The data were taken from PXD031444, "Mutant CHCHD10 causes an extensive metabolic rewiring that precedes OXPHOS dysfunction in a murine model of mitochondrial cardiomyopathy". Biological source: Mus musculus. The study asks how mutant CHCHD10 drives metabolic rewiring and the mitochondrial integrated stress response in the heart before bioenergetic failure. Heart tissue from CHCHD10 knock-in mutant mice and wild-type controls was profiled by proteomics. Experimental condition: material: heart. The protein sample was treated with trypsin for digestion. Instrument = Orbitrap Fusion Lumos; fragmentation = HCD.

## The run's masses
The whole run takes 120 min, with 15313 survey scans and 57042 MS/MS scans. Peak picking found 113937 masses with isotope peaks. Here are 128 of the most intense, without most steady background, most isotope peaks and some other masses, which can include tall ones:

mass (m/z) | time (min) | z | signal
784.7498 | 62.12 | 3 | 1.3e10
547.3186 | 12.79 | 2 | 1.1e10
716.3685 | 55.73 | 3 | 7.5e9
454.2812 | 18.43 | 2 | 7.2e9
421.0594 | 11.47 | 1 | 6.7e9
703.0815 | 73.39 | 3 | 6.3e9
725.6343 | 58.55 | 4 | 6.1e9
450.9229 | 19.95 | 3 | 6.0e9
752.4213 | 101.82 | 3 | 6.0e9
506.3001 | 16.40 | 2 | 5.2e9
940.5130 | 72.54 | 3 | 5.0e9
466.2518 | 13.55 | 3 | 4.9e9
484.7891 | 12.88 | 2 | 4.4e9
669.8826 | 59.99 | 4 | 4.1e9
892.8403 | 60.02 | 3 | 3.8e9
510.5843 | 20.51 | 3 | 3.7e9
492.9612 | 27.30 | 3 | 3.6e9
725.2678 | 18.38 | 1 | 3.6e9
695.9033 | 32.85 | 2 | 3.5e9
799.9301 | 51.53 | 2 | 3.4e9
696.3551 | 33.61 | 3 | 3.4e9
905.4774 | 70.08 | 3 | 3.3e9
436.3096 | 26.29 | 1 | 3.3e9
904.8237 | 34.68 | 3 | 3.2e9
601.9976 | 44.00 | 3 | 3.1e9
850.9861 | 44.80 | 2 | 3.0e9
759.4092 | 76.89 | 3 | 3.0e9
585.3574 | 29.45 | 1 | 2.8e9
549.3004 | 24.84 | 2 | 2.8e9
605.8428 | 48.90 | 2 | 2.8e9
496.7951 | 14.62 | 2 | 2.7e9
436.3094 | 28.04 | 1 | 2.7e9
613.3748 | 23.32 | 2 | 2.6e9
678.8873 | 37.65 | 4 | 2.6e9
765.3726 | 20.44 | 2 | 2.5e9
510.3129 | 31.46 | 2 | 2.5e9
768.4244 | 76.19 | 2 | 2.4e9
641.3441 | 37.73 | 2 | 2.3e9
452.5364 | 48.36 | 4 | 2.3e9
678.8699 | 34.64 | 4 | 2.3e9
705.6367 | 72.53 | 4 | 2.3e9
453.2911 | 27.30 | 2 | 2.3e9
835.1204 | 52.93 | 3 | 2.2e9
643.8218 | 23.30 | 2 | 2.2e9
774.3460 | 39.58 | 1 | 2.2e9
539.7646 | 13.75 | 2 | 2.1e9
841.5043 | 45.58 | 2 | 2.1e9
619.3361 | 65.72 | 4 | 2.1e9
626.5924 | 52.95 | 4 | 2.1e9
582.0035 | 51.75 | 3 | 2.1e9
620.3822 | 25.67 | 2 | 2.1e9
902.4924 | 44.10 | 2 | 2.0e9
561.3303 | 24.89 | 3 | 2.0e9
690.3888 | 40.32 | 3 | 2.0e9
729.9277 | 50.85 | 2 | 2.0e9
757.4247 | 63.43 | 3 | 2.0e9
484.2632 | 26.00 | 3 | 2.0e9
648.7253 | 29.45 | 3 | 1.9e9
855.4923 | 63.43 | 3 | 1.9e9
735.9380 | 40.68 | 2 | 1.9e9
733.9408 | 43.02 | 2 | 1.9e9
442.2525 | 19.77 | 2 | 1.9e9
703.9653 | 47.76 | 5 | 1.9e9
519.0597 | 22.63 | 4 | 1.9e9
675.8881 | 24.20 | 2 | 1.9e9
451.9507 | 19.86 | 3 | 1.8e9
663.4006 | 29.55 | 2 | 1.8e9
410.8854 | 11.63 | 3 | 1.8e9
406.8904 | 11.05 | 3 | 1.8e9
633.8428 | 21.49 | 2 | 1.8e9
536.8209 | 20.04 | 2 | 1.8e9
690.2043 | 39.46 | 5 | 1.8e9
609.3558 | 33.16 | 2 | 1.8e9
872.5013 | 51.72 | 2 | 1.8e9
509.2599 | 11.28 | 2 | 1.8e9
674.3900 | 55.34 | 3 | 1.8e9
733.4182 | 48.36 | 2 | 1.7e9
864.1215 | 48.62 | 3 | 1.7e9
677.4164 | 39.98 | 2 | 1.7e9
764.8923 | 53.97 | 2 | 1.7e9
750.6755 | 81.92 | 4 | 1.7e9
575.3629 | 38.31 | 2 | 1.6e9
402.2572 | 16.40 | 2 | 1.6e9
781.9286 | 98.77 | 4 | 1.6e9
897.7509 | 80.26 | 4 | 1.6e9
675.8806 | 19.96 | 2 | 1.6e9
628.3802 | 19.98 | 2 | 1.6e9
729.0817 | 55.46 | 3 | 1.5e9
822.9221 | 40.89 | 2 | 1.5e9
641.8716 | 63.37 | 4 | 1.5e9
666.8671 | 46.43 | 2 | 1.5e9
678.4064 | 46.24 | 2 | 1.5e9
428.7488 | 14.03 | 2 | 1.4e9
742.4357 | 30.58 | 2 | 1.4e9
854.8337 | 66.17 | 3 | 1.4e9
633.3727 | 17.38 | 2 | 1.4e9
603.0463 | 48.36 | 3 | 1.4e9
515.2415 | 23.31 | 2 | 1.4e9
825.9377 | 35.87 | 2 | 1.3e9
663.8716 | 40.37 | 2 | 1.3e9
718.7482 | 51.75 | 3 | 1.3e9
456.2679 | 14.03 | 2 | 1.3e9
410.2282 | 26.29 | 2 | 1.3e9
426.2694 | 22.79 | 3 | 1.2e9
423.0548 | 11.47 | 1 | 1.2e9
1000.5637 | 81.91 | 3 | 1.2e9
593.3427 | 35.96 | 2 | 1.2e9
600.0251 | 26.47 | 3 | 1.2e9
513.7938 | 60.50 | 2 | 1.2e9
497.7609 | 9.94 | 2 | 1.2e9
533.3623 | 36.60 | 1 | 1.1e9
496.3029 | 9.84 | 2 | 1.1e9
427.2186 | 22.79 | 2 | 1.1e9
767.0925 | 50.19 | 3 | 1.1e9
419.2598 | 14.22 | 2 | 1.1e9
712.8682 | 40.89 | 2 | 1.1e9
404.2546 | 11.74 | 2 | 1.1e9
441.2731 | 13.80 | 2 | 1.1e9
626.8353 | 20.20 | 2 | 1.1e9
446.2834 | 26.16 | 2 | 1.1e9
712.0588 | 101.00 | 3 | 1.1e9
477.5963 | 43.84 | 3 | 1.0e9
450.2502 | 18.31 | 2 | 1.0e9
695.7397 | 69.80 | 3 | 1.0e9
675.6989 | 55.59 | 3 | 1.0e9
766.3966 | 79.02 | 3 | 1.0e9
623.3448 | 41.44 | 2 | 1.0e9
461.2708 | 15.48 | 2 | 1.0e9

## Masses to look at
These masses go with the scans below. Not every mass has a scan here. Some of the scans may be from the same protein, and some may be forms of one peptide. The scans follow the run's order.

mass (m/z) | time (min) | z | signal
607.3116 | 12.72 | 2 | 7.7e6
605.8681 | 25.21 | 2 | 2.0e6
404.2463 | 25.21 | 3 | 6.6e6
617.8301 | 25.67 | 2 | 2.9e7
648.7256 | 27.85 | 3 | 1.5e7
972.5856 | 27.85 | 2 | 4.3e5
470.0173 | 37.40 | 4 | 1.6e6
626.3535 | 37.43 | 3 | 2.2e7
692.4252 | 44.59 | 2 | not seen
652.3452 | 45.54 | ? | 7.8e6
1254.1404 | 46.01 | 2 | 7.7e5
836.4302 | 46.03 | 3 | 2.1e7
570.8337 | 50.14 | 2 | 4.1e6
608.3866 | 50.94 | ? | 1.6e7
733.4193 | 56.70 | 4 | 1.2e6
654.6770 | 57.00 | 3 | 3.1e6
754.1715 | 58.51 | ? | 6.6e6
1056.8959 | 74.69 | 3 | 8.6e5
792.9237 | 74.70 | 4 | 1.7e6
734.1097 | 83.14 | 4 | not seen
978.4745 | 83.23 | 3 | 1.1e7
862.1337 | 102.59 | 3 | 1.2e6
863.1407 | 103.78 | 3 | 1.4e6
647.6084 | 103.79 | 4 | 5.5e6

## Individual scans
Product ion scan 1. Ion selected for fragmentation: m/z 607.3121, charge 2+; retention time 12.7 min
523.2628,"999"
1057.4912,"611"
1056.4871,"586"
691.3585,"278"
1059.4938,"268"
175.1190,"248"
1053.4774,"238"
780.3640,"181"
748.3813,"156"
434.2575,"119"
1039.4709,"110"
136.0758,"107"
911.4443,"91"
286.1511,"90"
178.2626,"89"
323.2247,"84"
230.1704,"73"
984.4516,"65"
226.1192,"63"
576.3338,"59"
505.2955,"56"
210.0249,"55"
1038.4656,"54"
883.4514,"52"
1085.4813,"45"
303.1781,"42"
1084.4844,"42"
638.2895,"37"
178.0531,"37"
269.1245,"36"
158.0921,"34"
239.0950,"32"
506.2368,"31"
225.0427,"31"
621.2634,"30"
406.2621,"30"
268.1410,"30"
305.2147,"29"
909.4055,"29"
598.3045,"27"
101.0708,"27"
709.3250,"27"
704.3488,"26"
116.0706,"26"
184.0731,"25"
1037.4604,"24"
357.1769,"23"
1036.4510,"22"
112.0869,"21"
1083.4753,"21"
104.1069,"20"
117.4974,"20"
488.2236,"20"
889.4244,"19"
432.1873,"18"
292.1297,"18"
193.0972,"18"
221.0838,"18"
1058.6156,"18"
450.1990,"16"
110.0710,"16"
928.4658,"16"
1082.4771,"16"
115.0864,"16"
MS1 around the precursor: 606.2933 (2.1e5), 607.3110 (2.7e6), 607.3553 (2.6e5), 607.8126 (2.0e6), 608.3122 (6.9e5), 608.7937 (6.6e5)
Fragment ions:
| m/z | ion |
|---|---|
| 175.1190 | y1 +R |
| 303.1781 | y2 +Q |
| 523.2628 | y4 +GY |
| 638.2895 | y5 +D |
| 709.3250 | y6 +A |
| 780.3640 | y7 +A |
| 434.2575 | b1 +[TMTpro]-E |
| 505.2955 | b2 +A |
| 576.3338 | b3 +A |
| 691.3585 | b4 +D |
| 748.3813 | b5 +G |
| 911.4443 | b6 +Y |
| 158.0921 | y1-17 |
| 286.1511 | y2-17 |
| 506.2368 | y4-17 |
| 621.2634 | y5-17 |
| 406.2621 | a1 |
| 883.4514 | a6 |
| 598.3045 | precursor-18^2+ |
| 292.1297 | internal-YQ |
| 101.0708 | imm(Q) |
| 112.0869 | imm(R-17) |
| 136.0758 | imm(Y) |
| 305.2147 | cleaved tag |
First choice: [TMTpro]-EAADGYQR, probability 0.99
Source protein: Stress-induced-phosphoprotein 1 (Stip1, Q60864)

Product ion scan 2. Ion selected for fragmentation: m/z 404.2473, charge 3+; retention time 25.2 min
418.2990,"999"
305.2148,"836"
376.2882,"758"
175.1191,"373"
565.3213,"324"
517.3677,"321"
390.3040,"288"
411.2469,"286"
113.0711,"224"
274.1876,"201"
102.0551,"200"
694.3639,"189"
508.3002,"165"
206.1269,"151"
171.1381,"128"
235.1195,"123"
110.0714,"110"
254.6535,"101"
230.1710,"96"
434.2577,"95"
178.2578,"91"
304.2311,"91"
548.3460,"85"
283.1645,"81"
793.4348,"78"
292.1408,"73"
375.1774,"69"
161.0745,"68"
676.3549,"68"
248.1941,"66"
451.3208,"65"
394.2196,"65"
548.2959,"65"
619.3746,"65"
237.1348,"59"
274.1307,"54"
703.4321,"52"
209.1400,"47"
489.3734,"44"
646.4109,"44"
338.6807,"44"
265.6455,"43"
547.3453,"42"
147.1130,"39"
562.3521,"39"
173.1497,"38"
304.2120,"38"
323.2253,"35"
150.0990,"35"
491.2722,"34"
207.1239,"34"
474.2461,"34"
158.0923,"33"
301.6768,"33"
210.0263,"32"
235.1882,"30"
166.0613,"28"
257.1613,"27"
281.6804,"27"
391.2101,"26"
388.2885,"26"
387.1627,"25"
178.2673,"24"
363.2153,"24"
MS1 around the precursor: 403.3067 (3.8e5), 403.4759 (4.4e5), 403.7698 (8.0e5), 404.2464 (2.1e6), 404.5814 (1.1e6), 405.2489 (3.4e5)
Fragment ions:
| m/z | ion |
|---|---|
| 175.1191 | y1 +R |
| 274.1876 | y2 +V |
| 411.2469 | y3 +H |
| 206.1269 | y3^2+ |
| 508.3002 | y4 +P |
| 254.6535 | y4^2+ |
| 565.3213 | y5 +G |
| 283.1645 | y5^2+ |
| 694.3639 | y6 +E |
| 793.4348 | y7 +V |
| 418.2990 | b1 +[TMTpro]-L |
| 517.3677 | b2 +V |
| 646.4109 | b3 +E |
| 703.4321 | b4 +G |
| 158.0923 | y1-17 |
| 257.1613 | y2-17 |
| 394.2196 | y3-17 |
| 491.2722 | y4-17 |
| 548.2959 | y5-17 |
| 676.3549 | y6-18 |
| 338.6807 | y6-18^2+ |
| 390.3040 | a1 |
| 489.3734 | a2 |
| 207.1239 | internal-PH-28 |
| 209.1400 | internal-HV-28 |
| 235.1195 | internal-PH |
| 237.1348 | internal-HV |
| 292.1408 | internal-GPH |
| 391.2101 | internal-GPHV |
| 102.0551 | imm(E) |
| 110.0714 | imm(H) |
| 305.2148 | cleaved tag |
First choice: [TMTpro]-LVEGPHVR, probability 0.99
Source protein: Malonyl-CoA decarboxylase, mitochondrial (Mlycd, Q99J39)

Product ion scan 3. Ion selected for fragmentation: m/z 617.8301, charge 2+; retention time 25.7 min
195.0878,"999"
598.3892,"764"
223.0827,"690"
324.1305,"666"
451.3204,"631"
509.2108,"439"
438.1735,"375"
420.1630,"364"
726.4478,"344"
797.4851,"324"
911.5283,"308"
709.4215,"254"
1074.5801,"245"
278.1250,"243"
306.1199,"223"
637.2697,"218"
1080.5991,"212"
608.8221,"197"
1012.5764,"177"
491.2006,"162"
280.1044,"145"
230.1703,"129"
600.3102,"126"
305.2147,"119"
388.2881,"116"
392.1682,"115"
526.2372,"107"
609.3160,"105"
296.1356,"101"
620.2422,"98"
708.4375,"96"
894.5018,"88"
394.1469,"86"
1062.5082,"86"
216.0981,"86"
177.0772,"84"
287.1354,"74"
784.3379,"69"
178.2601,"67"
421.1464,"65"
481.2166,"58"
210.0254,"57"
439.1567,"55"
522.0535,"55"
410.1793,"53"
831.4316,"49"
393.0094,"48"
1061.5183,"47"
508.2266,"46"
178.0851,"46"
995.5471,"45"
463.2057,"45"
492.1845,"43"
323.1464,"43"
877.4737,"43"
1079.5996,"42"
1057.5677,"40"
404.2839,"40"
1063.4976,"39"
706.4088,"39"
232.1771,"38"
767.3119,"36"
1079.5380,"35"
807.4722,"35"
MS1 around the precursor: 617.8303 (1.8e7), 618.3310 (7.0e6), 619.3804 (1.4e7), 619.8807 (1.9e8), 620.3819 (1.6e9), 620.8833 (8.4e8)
Fragment ions: none
First choice: unassigned

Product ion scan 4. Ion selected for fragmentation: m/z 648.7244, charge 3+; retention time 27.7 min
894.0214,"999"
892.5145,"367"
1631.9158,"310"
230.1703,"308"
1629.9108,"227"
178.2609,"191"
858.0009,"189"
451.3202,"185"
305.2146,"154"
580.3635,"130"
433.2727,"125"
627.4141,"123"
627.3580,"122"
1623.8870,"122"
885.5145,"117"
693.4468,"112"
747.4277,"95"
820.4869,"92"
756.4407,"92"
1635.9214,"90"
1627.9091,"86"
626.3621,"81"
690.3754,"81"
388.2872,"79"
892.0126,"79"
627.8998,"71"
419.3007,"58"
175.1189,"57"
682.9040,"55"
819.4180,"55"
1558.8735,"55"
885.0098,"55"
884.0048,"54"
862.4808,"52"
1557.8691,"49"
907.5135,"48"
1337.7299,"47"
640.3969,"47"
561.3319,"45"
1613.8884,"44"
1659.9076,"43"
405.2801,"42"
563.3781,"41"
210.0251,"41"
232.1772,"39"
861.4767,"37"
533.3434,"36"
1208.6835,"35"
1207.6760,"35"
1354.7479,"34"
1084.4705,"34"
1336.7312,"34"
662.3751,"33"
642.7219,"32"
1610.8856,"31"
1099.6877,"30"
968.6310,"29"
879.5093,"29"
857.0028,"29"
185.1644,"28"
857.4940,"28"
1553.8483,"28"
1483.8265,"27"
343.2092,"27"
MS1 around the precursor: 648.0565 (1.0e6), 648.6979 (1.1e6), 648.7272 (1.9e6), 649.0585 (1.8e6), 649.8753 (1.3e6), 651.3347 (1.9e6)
Fragment ions:
| m/z | ion |
|---|---|
| 451.3202 | y1 +K[TMTpro] |
| 580.3635 | y2 +E |
| 693.4468 | y3 +I |
| 563.3781 | y4^2+ +K[TMTpro] |
| 627.8998 | y5^2+ +E |
| 433.2727 | b1 +[TMTpro]-Q |
| 561.3319 | b2 +Q |
| 690.3754 | b3 +E |
| 819.4180 | b4 +E |
| 626.3621 | b5^2+ +K[TMTpro] |
| 682.9040 | b6^2+ +I |
| 747.4277 | b7^2+ +E |
| 405.2801 | a1 |
| 662.3751 | a3 |
| 642.7219 | precursor-18^3+ |
| 305.2146 | cleaved tag |
First choice: [TMTpro]-QQEEK[TMTpro]IEK[TMTpro], probability 0.99
Source protein: Tubulin-specific chaperone A (Tbca, P48428)

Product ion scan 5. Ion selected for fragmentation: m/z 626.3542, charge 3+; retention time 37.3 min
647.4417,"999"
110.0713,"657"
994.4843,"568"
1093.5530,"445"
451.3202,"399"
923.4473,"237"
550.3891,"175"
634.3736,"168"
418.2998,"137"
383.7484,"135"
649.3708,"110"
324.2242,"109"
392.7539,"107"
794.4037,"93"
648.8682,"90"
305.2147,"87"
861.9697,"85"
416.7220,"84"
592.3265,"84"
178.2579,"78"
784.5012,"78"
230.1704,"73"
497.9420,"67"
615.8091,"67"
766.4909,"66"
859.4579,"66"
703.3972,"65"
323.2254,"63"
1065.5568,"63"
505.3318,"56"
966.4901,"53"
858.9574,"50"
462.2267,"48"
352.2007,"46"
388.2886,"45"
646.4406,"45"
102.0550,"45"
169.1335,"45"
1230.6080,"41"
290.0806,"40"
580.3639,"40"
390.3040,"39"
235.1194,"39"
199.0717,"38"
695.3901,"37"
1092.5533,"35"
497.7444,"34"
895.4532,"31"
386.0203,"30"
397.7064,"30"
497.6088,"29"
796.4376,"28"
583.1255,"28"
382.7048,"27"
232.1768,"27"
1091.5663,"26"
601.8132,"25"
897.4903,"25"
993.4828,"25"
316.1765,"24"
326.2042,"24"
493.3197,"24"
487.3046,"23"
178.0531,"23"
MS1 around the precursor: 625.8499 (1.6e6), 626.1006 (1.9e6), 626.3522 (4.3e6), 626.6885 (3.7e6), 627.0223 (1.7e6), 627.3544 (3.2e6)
Fragment ions:
| m/z | ion |
|---|---|
| 451.3202 | y1 +K[TMTpro] |
| 550.3891 | y2 +V |
| 647.4417 | y3 +P |
| 324.2242 | y3^2+ |
| 784.5012 | y4 +H |
| 392.7539 | y4^2+ |
| 418.2998 | b1 +[TMTpro]-I |
| 505.3318 | b2 +S |
| 634.3736 | b3 +E |
| 794.4037 | b4 +C[Carbamidomethyl] |
| 923.4473 | b5 +E |
| 994.4843 | b6 +A |
| 1093.5530 | b7 +V |
| 1230.6080 | b8 +H |
| 615.8091 | b8^2+ |
| 766.4909 | y4-18 |
| 390.3040 | a1 |
| 895.4532 | a5 |
| 966.4901 | a6 |
| 1065.5568 | a7 |
| 235.1194 | internal-HP |
| 290.0806 | internal-EC[Carbamidomethyl] |
| 102.0550 | imm(E) |
| 110.0713 | imm(H) |
| 305.2147 | cleaved tag |
First choice: [TMTpro]-ISEC[Carbamidomethyl]EAVHPVK[TMTpro], probability 0.99
Source protein: Malonyl-CoA decarboxylase, mitochondrial (Mlycd, Q99J39)

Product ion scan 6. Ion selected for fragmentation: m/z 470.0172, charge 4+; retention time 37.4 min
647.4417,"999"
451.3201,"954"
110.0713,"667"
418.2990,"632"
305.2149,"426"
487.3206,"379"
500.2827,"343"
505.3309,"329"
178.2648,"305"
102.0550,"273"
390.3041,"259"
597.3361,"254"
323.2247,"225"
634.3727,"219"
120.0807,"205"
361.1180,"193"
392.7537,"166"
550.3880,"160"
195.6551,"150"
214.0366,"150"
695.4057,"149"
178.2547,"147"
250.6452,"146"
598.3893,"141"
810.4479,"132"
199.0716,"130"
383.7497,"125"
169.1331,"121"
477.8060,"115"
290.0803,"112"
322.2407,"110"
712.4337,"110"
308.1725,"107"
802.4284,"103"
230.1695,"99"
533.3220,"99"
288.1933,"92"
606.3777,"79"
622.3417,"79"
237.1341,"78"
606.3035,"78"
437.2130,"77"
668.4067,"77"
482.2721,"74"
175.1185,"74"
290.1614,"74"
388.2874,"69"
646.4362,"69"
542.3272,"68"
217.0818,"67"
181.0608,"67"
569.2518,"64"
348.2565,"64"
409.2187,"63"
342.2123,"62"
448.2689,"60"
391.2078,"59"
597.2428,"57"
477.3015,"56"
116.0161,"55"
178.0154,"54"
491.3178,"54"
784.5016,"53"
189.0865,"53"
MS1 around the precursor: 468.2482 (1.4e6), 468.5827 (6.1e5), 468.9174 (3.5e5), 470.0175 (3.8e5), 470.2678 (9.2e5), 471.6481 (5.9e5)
Same neutral mass as scan 5, at another charge and at about the same time. Recurring here: that scan's b1, b2, b3, y1, y2, y3, y4 and y4^2+.
Fragment ions:
| m/z | ion |
|---|---|
| 451.3201 | y1 +K[TMTpro] |
| 550.3880 | y2 +V |
| 647.4417 | y3 +P |
| 784.5016 | y4 +H |
| 392.7537 | y4^2+ |
| 477.8060 | y6^2+ +AV |
| 542.3272 | y7^2+ +E |
| 622.3417 | y8^2+ +C[Carbamidomethyl] |
| 418.2990 | b1 +[TMTpro]-I |
| 505.3309 | b2 +S |
| 634.3727 | b3 +E |
| 533.3220 | y7-18^2+ |
| 487.3206 | b2-18 |
| 390.3041 | a1 |
| 606.3777 | a3 |
| 189.0865 | internal-SE-28 |
| 199.0716 | internal-SE-18 |
| 217.0818 | internal-SE |
| 237.1341 | internal-VH |
| 290.0803 | internal-EC[Carbamidomethyl] |
| 308.1725 | internal-AVH |
| 361.1180 | internal-C[Carbamidomethyl]EA |
| 437.2130 | internal-EAVH |
| 102.0550 | imm(E) |
| 110.0713 | imm(H) |
| 305.2149 | cleaved tag |
First choice: [TMTpro]-ISEC[Carbamidomethyl]EAVHPVK[TMTpro], probability 0.99
Source protein: Malonyl-CoA decarboxylase, mitochondrial (Mlycd, Q99J39)

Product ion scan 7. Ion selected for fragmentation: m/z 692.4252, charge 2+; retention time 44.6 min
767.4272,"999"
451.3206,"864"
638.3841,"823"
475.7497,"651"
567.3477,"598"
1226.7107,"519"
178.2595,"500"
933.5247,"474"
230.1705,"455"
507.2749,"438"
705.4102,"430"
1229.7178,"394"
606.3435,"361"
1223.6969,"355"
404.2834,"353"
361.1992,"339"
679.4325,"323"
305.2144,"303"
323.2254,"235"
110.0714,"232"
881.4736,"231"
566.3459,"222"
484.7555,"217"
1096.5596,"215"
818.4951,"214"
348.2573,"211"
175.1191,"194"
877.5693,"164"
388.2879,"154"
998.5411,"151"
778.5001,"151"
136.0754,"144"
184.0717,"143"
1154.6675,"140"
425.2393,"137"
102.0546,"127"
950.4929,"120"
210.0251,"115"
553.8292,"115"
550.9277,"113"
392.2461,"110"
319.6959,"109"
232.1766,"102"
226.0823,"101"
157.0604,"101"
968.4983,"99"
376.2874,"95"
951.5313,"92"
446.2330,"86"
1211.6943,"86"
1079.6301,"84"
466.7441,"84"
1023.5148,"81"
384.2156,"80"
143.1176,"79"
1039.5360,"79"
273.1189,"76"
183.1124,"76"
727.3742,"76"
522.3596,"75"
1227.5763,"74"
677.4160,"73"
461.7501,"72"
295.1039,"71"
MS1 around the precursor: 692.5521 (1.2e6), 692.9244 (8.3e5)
Fragment ions:
| m/z | ion |
|---|---|
| 451.3206 | y1 +K[TMTpro] |
| 566.3459 | y2 +D |
| 679.4325 | y3 +L |
| 778.5001 | y4 +V |
| 877.5693 | y5 +V |
| 392.2461 | b1 +[TMTpro]-S |
| 507.2749 | b2 +D |
| 606.3435 | b3 +V |
| 705.4102 | b4 +V |
| 818.4951 | b5 +L |
| 933.5247 | b6 +D |
| 677.4160 | a4 |
| 305.2144 | cleaved tag |
First choice: [TMTpro]-SDVVLDK[TMTpro], probability 0.99
Source protein: Eukaryotic translation initiation factor 4 gamma 3 (Eif4g3, Q80XI3) (or a close relative)

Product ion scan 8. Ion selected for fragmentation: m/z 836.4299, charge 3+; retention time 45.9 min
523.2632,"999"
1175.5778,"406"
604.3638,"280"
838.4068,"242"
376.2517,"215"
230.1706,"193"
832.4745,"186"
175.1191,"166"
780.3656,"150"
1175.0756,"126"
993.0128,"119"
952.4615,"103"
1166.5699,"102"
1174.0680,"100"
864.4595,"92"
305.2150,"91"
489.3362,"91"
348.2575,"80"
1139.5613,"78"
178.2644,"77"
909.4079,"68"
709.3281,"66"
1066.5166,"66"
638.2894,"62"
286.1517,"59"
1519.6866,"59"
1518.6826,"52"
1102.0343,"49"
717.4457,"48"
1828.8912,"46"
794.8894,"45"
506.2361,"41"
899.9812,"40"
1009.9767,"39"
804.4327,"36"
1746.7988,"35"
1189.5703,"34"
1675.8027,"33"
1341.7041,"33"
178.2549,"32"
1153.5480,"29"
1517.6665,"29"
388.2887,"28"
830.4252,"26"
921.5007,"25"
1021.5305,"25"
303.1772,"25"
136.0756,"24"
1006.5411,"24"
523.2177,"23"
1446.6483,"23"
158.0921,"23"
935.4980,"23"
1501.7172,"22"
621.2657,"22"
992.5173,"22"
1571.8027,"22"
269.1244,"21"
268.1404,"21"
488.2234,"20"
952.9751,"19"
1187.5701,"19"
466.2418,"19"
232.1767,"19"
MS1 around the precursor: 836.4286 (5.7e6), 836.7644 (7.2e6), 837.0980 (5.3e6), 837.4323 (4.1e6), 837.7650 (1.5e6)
Relative to scan 1, the neutral mass is about 1293.66 Da heavier. Recurring here: scan 1's y1, y2, y4, y5, y6 and y7.
Fragment ions:
| m/z | ion |
|---|---|
| 175.1191 | y1 +R |
| 303.1772 | y2 +Q |
| 466.2418 | y3 +Y |
| 523.2632 | y4 +G |
| 638.2894 | y5 +D |
| 709.3281 | y6 +A |
| 780.3656 | y7 +A |
| 909.4079 | y8 +E |
| 1341.7041 | y9 +K[TMTpro] |
| 794.8894 | y11^2+ +SC[Carbamidomethyl] |
| 1675.8027 | y12 +S |
| 838.4068 | y12^2+ |
| 952.4615 | y14^2+ +LD |
| 1009.9767 | y15^2+ +D |
| 1066.5166 | y16^2+ +L |
| 376.2517 | b1 +[TMTpro]-A |
| 489.3362 | b2 +L |
| 604.3638 | b3 +D |
| 717.4457 | b4 +L |
| 832.4745 | b5 +D |
| 1006.5411 | b7 +SS |
| 1166.5699 | b8 +C[Carbamidomethyl] |
| 864.4595 | b10^2+ +K[TMTpro]E |
| 899.9812 | b11^2+ +A |
| 935.4980 | b12^2+ +A |
| 993.0128 | b13^2+ +D |
| 1021.5305 | b14^2+ +G |
| 158.0921 | y1-17 |
| 286.1517 | y2-17 |
| 506.2361 | y4-17 |
| 621.2657 | y5-17 |
| 348.2575 | a1 |
| 830.4252 | precursor-18^3+ |
| 136.0756 | imm(Y) |
| 305.2150 | cleaved tag |
First choice: [TMTpro]-ALDLDSSC[Carbamidomethyl]K[TMTpro]EAADGYQR, probability 0.99
Source protein: Stress-induced-phosphoprotein 1 (Stip1, Q60864)

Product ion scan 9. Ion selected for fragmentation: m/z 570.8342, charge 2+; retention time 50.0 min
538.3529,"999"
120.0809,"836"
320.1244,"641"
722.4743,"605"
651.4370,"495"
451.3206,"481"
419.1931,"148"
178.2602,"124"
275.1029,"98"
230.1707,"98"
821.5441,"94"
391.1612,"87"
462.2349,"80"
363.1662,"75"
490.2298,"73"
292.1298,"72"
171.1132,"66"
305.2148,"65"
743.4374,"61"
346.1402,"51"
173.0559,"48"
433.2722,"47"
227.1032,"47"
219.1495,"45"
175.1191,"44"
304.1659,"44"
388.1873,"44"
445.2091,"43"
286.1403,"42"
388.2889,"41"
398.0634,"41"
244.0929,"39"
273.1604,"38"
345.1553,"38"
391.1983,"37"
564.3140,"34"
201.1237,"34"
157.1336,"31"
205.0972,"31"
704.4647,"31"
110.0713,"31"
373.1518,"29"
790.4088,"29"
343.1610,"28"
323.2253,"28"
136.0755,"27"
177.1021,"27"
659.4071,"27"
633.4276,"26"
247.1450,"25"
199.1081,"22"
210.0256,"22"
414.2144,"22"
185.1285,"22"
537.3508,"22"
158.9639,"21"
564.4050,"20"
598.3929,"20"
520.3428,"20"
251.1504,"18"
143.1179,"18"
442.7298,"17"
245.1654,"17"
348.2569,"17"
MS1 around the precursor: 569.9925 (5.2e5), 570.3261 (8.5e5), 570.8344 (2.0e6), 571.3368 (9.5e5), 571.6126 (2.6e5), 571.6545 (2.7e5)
Fragment ions:
| m/z | ion |
|---|---|
| 451.3206 | y1 +K[TMTpro] |
| 538.3529 | y2 +S |
| 651.4370 | y3 +L |
| 722.4743 | y4 +A |
| 821.5441 | y5 +V |
| 173.0559 | b2 +DG |
| 320.1244 | b3 +F |
| 419.1931 | b4 +V |
| 490.2298 | b5 +A |
| 520.3428 | y2-18 |
| 633.4276 | y3-18 |
| 704.4647 | y4-18 |
| 292.1298 | a3 |
| 391.1983 | a4 |
| 462.2349 | a5 |
| 143.1179 | internal-VA-28 |
| 157.1336 | internal-AL-28 |
| 171.1132 | internal-VA |
| 177.1021 | internal-GF-28 |
| 185.1285 | internal-AL |
| 201.1237 | internal-LS |
| 205.0972 | internal-GF |
| 219.1495 | internal-FV-28 |
| 247.1450 | internal-FV |
| 304.1659 | internal-GFV |
| 120.0809 | imm(F) |
| 305.2148 | cleaved tag |
First choice: DGFVALSK[TMTpro], probability 0.99
Source protein: ATP-dependent RNA helicase DDX1 (Ddx1, Q91VR5)

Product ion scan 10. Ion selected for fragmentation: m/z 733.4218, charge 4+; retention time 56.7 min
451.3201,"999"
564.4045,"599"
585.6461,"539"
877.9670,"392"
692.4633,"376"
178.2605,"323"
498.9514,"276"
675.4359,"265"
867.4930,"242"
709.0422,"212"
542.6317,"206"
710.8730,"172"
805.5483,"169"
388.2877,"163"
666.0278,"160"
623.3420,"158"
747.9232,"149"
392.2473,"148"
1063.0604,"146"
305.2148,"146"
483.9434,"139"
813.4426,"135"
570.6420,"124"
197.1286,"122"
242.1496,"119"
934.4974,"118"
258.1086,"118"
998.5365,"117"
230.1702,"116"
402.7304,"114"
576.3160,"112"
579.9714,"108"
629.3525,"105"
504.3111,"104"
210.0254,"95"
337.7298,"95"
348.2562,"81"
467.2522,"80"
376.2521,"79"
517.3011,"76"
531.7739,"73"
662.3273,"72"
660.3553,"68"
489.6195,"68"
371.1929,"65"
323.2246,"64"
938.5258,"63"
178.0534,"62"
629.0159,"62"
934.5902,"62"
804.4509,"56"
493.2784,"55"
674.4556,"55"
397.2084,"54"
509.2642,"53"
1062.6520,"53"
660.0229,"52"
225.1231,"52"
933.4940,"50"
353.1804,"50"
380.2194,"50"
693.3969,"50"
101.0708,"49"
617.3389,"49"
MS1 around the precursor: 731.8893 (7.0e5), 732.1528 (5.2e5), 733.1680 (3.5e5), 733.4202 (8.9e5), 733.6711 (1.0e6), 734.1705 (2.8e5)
Fragment ions:
| m/z | ion |
|---|---|
| 451.3201 | y1 +K[TMTpro] |
| 564.4045 | y2 +L |
| 692.4633 | y3 +Q |
| 804.4509 | y14^3+ |
| 674.4556 | y3-18 |
| 675.4359 | y3-17 |
| 353.1804 | internal-EQL-18 |
| 371.1929 | internal-EQL |
| 101.0708 | imm(Q) |
| 305.2148 | cleaved tag |
First choice: [TMTpro]-TIYK[TMTpro]LEEQLHNEMQLK[TMTpro] with an M+1 precursor, probability 0.55

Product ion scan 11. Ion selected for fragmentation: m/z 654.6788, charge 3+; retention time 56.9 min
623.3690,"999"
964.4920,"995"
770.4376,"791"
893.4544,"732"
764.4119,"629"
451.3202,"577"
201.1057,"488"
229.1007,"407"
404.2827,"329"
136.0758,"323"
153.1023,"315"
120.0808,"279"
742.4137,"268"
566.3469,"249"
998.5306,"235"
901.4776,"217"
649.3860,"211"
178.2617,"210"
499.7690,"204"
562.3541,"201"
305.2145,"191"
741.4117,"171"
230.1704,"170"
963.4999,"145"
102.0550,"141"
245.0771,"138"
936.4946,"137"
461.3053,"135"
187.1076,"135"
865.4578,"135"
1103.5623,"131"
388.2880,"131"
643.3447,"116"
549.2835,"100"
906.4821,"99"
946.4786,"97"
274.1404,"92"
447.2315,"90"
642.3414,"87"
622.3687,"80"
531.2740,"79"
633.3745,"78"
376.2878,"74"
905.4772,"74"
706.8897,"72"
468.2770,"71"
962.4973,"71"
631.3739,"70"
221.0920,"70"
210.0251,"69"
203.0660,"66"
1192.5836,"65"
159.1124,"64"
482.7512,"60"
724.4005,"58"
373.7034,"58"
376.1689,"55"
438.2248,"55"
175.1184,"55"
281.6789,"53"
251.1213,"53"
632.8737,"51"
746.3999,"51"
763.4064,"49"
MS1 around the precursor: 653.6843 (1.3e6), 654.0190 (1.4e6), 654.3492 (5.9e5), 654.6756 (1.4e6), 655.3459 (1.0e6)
Fragment ions:
| m/z | ion |
|---|---|
| 451.3202 | y1 +K[TMTpro] |
| 566.3469 | y2 +D |
| 623.3690 | y3 +G |
| 770.4376 | y4 +F |
| 901.4776 | y5 +M |
| 998.5306 | y6 +P |
| 499.7690 | y6^2+ |
| 404.2827 | b1 +[TMTpro]-V |
| 461.3053 | b2 +G |
| 562.3541 | b3 +T |
| 649.3860 | b4 +S |
| 764.4119 | b5 +D |
| 893.4544 | b6 +E |
| 964.4920 | b7 +A |
| 1192.5836 | b9 +PM |
| 631.3739 | b4-18 |
| 746.3999 | b5-18 |
| 946.4786 | b7-18 |
| 376.2878 | a1 |
| 865.4578 | a6 |
| 936.4946 | a7 |
| 201.1057 | internal-PM-28 |
| 203.0660 | internal-SD |
| 229.1007 | internal-PM |
| 245.0771 | internal-DE |
| 376.1689 | internal-PMF |
| 102.0550 | imm(E) |
| 120.0808 | imm(F) |
| 305.2145 | cleaved tag |
First choice: [TMTpro]-VGTSDEAPMFGDK[TMTpro], probability 0.99
Source protein: Peptidyl-prolyl cis-trans isomerase FKBP5 (Fkbp5, Q64378)

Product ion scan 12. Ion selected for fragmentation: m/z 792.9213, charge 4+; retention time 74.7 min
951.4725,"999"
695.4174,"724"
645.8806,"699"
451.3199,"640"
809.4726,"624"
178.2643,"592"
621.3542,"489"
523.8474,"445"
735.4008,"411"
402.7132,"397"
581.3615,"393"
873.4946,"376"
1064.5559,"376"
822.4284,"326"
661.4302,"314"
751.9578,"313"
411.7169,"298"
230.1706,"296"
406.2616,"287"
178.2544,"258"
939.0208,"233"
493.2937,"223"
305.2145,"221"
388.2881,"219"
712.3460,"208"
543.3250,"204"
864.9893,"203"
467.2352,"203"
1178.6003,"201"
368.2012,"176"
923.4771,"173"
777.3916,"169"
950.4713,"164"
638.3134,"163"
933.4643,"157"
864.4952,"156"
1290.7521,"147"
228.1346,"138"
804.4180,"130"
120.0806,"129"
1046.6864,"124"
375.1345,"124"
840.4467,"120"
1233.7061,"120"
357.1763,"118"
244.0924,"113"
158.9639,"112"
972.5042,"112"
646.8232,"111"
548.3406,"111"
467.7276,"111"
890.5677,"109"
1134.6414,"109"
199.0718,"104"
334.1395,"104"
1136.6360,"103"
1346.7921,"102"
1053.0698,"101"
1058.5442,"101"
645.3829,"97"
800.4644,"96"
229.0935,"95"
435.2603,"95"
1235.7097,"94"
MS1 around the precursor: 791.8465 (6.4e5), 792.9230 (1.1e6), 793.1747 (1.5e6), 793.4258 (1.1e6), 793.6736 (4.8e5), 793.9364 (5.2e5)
Fragment ions:
| m/z | ion |
|---|---|
| 451.3199 | y1 +K[TMTpro] |
| 1046.6864 | y3 +YK[TMTpro] |
| 523.8474 | y3^2+ |
| 581.3615 | y4^2+ +D |
| 1290.7521 | y5 +E |
| 645.8806 | y5^2+ |
| 695.4174 | y6^2+ +V |
| 751.9578 | y7^2+ +L |
| 809.4726 | y8^2+ +D |
| 873.4946 | y9^2+ +Q |
| 939.0208 | y10^2+ +M |
| 1053.0698 | y12^2+ +NN |
| 406.2616 | b1 +[TMTpro]-T |
| 493.2937 | b2 +S |
| 621.3542 | b3 +Q |
| 735.4008 | b4 +N |
| 822.4284 | b5 +S |
| 951.4725 | b6 +E |
| 1064.5559 | b7 +L |
| 1178.6003 | b8 +N |
| 800.4644 | y8-18^2+ |
| 864.4952 | y9-18^2+ |
| 864.9893 | y9-17^2+ |
| 804.4180 | b5-18 |
| 933.4643 | b6-18 |
| 923.4771 | a6 |
| 228.1346 | internal-LN |
| 229.0935 | internal-NN |
| 244.0924 | internal-QD |
| 357.1763 | internal-ELN |
| 375.1345 | internal-MQD |
| 840.4467 | internal-EDYK[TMTpro] |
| 305.2145 | cleaved tag |
First choice: [TMTpro]-TSQNSELNNMQDLVEDYK[TMTpro]K[TMTpro], probability 0.99
Source protein: Keratin, type II cytoskeletal 2 epidermal (KRT2, P35908, Homo sapiens) (or a close relative), a common contaminant

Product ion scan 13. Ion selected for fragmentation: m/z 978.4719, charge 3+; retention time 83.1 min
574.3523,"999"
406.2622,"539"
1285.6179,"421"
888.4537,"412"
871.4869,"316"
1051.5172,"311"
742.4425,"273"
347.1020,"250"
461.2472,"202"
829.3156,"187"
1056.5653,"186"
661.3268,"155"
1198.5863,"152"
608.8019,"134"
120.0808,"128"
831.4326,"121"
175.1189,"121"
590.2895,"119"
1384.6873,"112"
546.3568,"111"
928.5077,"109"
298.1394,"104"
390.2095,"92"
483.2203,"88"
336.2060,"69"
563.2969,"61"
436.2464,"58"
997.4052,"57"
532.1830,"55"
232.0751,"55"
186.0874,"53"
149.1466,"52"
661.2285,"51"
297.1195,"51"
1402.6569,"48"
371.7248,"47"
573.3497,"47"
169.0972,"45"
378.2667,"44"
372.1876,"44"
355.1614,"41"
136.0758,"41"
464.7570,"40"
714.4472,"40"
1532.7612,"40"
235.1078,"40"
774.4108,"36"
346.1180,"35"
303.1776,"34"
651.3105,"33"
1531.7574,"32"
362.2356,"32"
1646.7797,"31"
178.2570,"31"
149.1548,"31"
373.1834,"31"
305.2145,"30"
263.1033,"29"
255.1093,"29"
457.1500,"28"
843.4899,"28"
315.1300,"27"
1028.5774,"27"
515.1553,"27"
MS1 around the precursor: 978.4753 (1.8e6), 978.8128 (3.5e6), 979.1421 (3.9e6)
Fragment ions:
| m/z | ion |
|---|---|
| 175.1189 | y1 +R |
| 303.1776 | y2 +Q |
| 390.2095 | y3 +S |
| 461.2472 | y4 +A |
| 590.2895 | y5 +E |
| 661.3268 | y6 +A |
| 774.4108 | y7 +L |
| 831.4326 | y8 +G |
| 888.4537 | y9 +G |
| 1051.5172 | y10 +Y |
| 1198.5863 | y11 +F |
| 1285.6179 | y12 +S |
| 1384.6873 | y13 +V |
| 1531.7574 | y14 +F |
| 1646.7797 | y15 +D |
| 406.2622 | b1 +[TMTpro]-T |
| 574.3523 | b3 +PA |
| 742.4425 | b5 +PA |
| 871.4869 | b6 +E |
| 928.5077 | b7 +G |
| 1056.5653 | b8 +Q |
| 1402.6569 | b11 +C[Carbamidomethyl]AD |
| 373.1834 | y3-17 |
| 378.2667 | a1 |
| 546.3568 | a3 |
| 714.4472 | a5 |
| 843.4899 | a6 |
| 169.0972 | internal-PA |
| 186.0874 | internal-GQ |
| 232.0751 | internal-C[Carbamidomethyl]A |
| 235.1078 | internal-SF |
| 263.1033 | internal-DF |
| 297.1195 | internal-EGQ-18 |
| 298.1394 | internal-PAE |
| 315.1300 | internal-EGQ |
| 346.1180 | internal-GQC[Carbamidomethyl] |
| 347.1020 | internal-C[Carbamidomethyl]AD |
| 355.1614 | internal-PAEG |
| 483.2203 | internal-PAEGQ |
| 120.0808 | imm(F) |
| 136.0758 | imm(Y) |
| 305.2145 | cleaved tag |
| 1532.7612 | y14 isotope |
First choice: [TMTpro]-TPAPAEGQC[Carbamidomethyl]ADFVSFYGGLAEASQR, probability 0.99
Source protein: Malonyl-CoA decarboxylase, mitochondrial (Mlycd, Q99J39)

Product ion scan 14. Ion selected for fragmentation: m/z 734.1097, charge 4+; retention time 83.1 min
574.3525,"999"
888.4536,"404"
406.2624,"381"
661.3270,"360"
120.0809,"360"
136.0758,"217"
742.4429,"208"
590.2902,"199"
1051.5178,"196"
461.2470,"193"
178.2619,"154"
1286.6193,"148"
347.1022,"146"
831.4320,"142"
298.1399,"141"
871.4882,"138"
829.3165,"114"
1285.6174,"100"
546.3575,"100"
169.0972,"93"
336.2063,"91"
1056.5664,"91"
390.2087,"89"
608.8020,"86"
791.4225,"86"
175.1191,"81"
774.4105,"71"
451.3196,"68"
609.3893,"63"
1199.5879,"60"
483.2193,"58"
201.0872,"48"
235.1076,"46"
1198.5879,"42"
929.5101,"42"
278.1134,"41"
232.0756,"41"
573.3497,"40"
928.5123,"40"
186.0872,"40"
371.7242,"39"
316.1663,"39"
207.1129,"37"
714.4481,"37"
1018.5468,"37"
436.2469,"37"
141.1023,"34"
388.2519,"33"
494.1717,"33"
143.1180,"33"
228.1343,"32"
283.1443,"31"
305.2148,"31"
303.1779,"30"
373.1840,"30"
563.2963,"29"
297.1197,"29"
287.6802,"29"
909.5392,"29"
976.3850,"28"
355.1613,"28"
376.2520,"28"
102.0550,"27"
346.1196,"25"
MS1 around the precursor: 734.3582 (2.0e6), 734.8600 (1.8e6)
The same neutral mass as scan 13, in a different charge state and at about the same time. Recurring here: that scan's y5, y6, y7, y8, y9, y10, y11 and y12.
Fragment ions:
| m/z | ion |
|---|---|
| 175.1191 | y1 +R |
| 303.1779 | y2 +Q |
| 390.2087 | y3 +S |
| 461.2470 | y4 +A |
| 590.2902 | y5 +E |
| 661.3270 | y6 +A |
| 774.4105 | y7 +L |
| 831.4320 | y8 +G |
| 888.4536 | y9 +G |
| 1051.5178 | y10 +Y |
| 1198.5879 | y11 +F |
| 1285.6174 | y12 +S |
| 406.2624 | b1 +[TMTpro]-T |
| 574.3525 | b3 +PA |
| 742.4429 | b5 +PA |
| 871.4882 | b6 +E |
| 928.5123 | b7 +G |
| 1056.5664 | b8 +Q |
| 373.1840 | y3-17 |
| 546.3575 | a3 |
| 714.4481 | a5 |
| 141.1023 | internal-PA-28 |
| 169.0972 | internal-PA |
| 186.0872 | internal-GQ |
| 201.0872 | internal-AE |
| 207.1129 | internal-SF-28 |
| 228.1343 | internal-GGL |
| 232.0756 | internal-C[Carbamidomethyl]A |
| 235.1076 | internal-SF |
| 278.1134 | internal-YGG |
| 298.1399 | internal-PAE |
| 346.1196 | internal-GQC[Carbamidomethyl] |
| 347.1022 | internal-C[Carbamidomethyl]AD |
| 355.1613 | internal-PAEG |
| 483.2193 | internal-PAEGQ |
| 494.1717 | internal-C[Carbamidomethyl]ADF |
| 102.0550 | imm(E) |
| 120.0809 | imm(F) |
| 136.0758 | imm(Y) |
| 305.2148 | cleaved tag |
| 929.5101 | b7 isotope |
| 1199.5879 | y11 isotope |
| 1286.6193 | y12 isotope |
First choice: [TMTpro]-TPAPAEGQC[Carbamidomethyl]ADFVSFYGGLAEASQR, probability 0.99
Source protein: Malonyl-CoA decarboxylase, mitochondrial (Mlycd, Q99J39)

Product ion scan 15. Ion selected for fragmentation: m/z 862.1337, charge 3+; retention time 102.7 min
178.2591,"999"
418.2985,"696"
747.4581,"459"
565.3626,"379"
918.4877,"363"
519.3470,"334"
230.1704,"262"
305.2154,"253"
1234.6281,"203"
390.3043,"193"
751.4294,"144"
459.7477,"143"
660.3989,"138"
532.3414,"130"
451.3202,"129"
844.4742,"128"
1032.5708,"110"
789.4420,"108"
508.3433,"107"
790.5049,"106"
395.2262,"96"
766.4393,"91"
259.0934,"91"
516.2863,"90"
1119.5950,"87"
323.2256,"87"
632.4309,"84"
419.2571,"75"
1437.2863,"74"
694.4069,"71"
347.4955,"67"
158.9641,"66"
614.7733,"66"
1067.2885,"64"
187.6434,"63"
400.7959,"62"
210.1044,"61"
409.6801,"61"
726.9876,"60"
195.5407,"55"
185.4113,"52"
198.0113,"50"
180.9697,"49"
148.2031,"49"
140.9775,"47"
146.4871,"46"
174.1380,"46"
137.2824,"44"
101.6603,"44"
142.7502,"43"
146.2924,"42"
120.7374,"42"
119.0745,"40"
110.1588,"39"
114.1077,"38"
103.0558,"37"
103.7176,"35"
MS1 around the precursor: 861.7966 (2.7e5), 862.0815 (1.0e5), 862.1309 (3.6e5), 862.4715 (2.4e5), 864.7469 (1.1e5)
Fragment ions:
| m/z | ion |
|---|---|
| 451.3202 | y1 +K[TMTpro] |
| 508.3433 | y2 +G |
| 419.2571 | b1 +[TMTpro]-N |
| 532.3414 | b2 +L |
| 660.3989 | b3 +Q |
| 789.4420 | b4 +E |
| 918.4877 | b5 +E |
| 305.2154 | cleaved tag |
First choice: [TMTpro]-NLQEEISDLTDQVSLSGK[TMTpro], probability 0.90
Source protein: Myosin-7B (Myh7b, A2AQP0)

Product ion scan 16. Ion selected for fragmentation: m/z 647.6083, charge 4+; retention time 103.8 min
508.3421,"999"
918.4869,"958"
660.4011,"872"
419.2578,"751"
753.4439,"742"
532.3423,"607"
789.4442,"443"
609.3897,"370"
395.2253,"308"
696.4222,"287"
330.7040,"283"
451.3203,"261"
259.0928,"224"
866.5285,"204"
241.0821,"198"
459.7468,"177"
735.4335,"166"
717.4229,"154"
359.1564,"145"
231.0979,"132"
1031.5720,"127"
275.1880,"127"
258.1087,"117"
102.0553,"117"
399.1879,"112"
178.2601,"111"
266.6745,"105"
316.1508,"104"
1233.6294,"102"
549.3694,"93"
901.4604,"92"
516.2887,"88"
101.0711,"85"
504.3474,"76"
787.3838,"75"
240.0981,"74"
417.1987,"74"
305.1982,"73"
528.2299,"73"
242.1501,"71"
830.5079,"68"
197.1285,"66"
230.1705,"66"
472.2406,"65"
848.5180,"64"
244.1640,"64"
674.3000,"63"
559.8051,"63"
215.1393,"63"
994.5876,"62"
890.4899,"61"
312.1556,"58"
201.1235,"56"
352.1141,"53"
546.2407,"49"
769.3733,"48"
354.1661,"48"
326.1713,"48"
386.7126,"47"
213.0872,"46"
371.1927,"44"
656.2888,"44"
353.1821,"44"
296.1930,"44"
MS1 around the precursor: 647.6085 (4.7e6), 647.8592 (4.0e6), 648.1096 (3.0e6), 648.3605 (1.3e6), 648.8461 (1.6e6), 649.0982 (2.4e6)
Fragment ions:
| m/z | ion |
|---|---|
| 451.3203 | y1 +K[TMTpro] |
| 508.3421 | y2 +G |
| 419.2578 | b1 +[TMTpro]-N |
| 532.3423 | b2 +L |
| 660.4011 | b3 +Q |
| 789.4442 | b4 +E |
| 918.4869 | b5 +E |
| 1031.5720 | b6 +I |
| 1233.6294 | b8 +SD |
| 901.4604 | b5-17 |
| 504.3474 | a2 |
| 890.4899 | a5 |
| 197.1285 | internal-LT-18 |
| 201.1235 | internal-IS |
| 215.1393 | internal-LT |
| 231.0979 | internal-EE-28 |
| 240.0981 | internal-QE-18 |
| 241.0821 | internal-EE-18 |
| 242.1501 | internal-LQ |
| 258.1087 | internal-QE |
| 259.0928 | internal-EE |
| 316.1508 | internal-ISD |
| 353.1821 | internal-LQE-18 |
| 371.1927 | internal-LQE |
| 417.1987 | internal-SDLT |
| 101.0711 | imm(Q) |
| 102.0553 | imm(E) |
First choice: [TMTpro]-NLQEEISDLTDQVSLSGK[TMTpro] with an M+3 precursor, probability 0.99
Source protein: Myosin-7B (Myh7b, A2AQP0)

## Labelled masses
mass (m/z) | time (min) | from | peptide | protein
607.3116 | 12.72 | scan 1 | [TMTpro]-EAADGYQR | Stip1
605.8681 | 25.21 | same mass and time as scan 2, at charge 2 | [TMTpro]-LVEGPHVR | Mlycd
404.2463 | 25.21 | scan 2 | [TMTpro]-LVEGPHVR | Mlycd
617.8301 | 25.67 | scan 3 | unassigned | -
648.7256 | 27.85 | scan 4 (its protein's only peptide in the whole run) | [TMTpro]-QQEEK[TMTpro]IEK[TMTpro] | Tbca (rests on one peptide)
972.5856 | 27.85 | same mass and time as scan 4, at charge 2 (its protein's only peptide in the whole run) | [TMTpro]-QQEEK[TMTpro]IEK[TMTpro] | Tbca (rests on one peptide)
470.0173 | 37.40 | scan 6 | [TMTpro]-ISEC[Carbamidomethyl]EAVHPVK[TMTpro] | Mlycd
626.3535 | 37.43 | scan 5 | [TMTpro]-ISEC[Carbamidomethyl]EAVHPVK[TMTpro] | Mlycd
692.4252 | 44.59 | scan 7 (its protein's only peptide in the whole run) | [TMTpro]-SDVVLDK[TMTpro] | Eif4g3 (or a close relative) (rests on one peptide)
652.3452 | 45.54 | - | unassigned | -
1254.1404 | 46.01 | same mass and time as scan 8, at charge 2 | [TMTpro]-ALDLDSSC[Carbamidomethyl]K[TMTpro]EAADGYQR | Stip1
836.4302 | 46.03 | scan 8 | [TMTpro]-ALDLDSSC[Carbamidomethyl]K[TMTpro]EAADGYQR | Stip1
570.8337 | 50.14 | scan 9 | DGFVALSK[TMTpro] | Ddx1
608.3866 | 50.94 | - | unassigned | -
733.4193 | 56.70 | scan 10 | [TMTpro]-TIYK[TMTpro]LEEQLHNEMQLK[TMTpro] with an M+1 precursor (uncertain) | -
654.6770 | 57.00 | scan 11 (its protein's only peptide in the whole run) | [TMTpro]-VGTSDEAPMFGDK[TMTpro] | Fkbp5 (rests on one peptide)
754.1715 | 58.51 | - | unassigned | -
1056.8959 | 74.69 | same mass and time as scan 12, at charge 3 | [TMTpro]-TSQNSELNNMQDLVEDYK[TMTpro]K[TMTpro] | KRT2 of Homo sapiens (or a close relative), a contaminant
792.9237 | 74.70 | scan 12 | [TMTpro]-TSQNSELNNMQDLVEDYK[TMTpro]K[TMTpro] | KRT2 of Homo sapiens (or a close relative), a contaminant
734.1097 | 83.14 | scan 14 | [TMTpro]-TPAPAEGQC[Carbamidomethyl]ADFVSFYGGLAEASQR | Mlycd
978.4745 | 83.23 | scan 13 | [TMTpro]-TPAPAEGQC[Carbamidomethyl]ADFVSFYGGLAEASQR | Mlycd
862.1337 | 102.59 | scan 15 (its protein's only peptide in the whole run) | [TMTpro]-NLQEEISDLTDQVSLSGK[TMTpro] | Myh7b (rests on one peptide)
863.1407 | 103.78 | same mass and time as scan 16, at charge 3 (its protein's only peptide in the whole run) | [TMTpro]-NLQEEISDLTDQVSLSGK[TMTpro] with an M+3 precursor | Myh7b (rests on one peptide)
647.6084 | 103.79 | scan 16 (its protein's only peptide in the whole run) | [TMTpro]-NLQEEISDLTDQVSLSGK[TMTpro] with an M+3 precursor | Myh7b (rests on one peptide)

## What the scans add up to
- Scans 1 and 8: 2 peptides of Stress-induced-phosphoprotein 1 (Stip1, Q60864). These scans cover residues 454-470 of its 543 residues.
- Scans 2, 5, 6, 13 and 14: 3 peptides of Malonyl-CoA decarboxylase, mitochondrial (Mlycd, Q99J39). These scans cover residues 59-83, 168-175 and 211-221 of its 492 residues.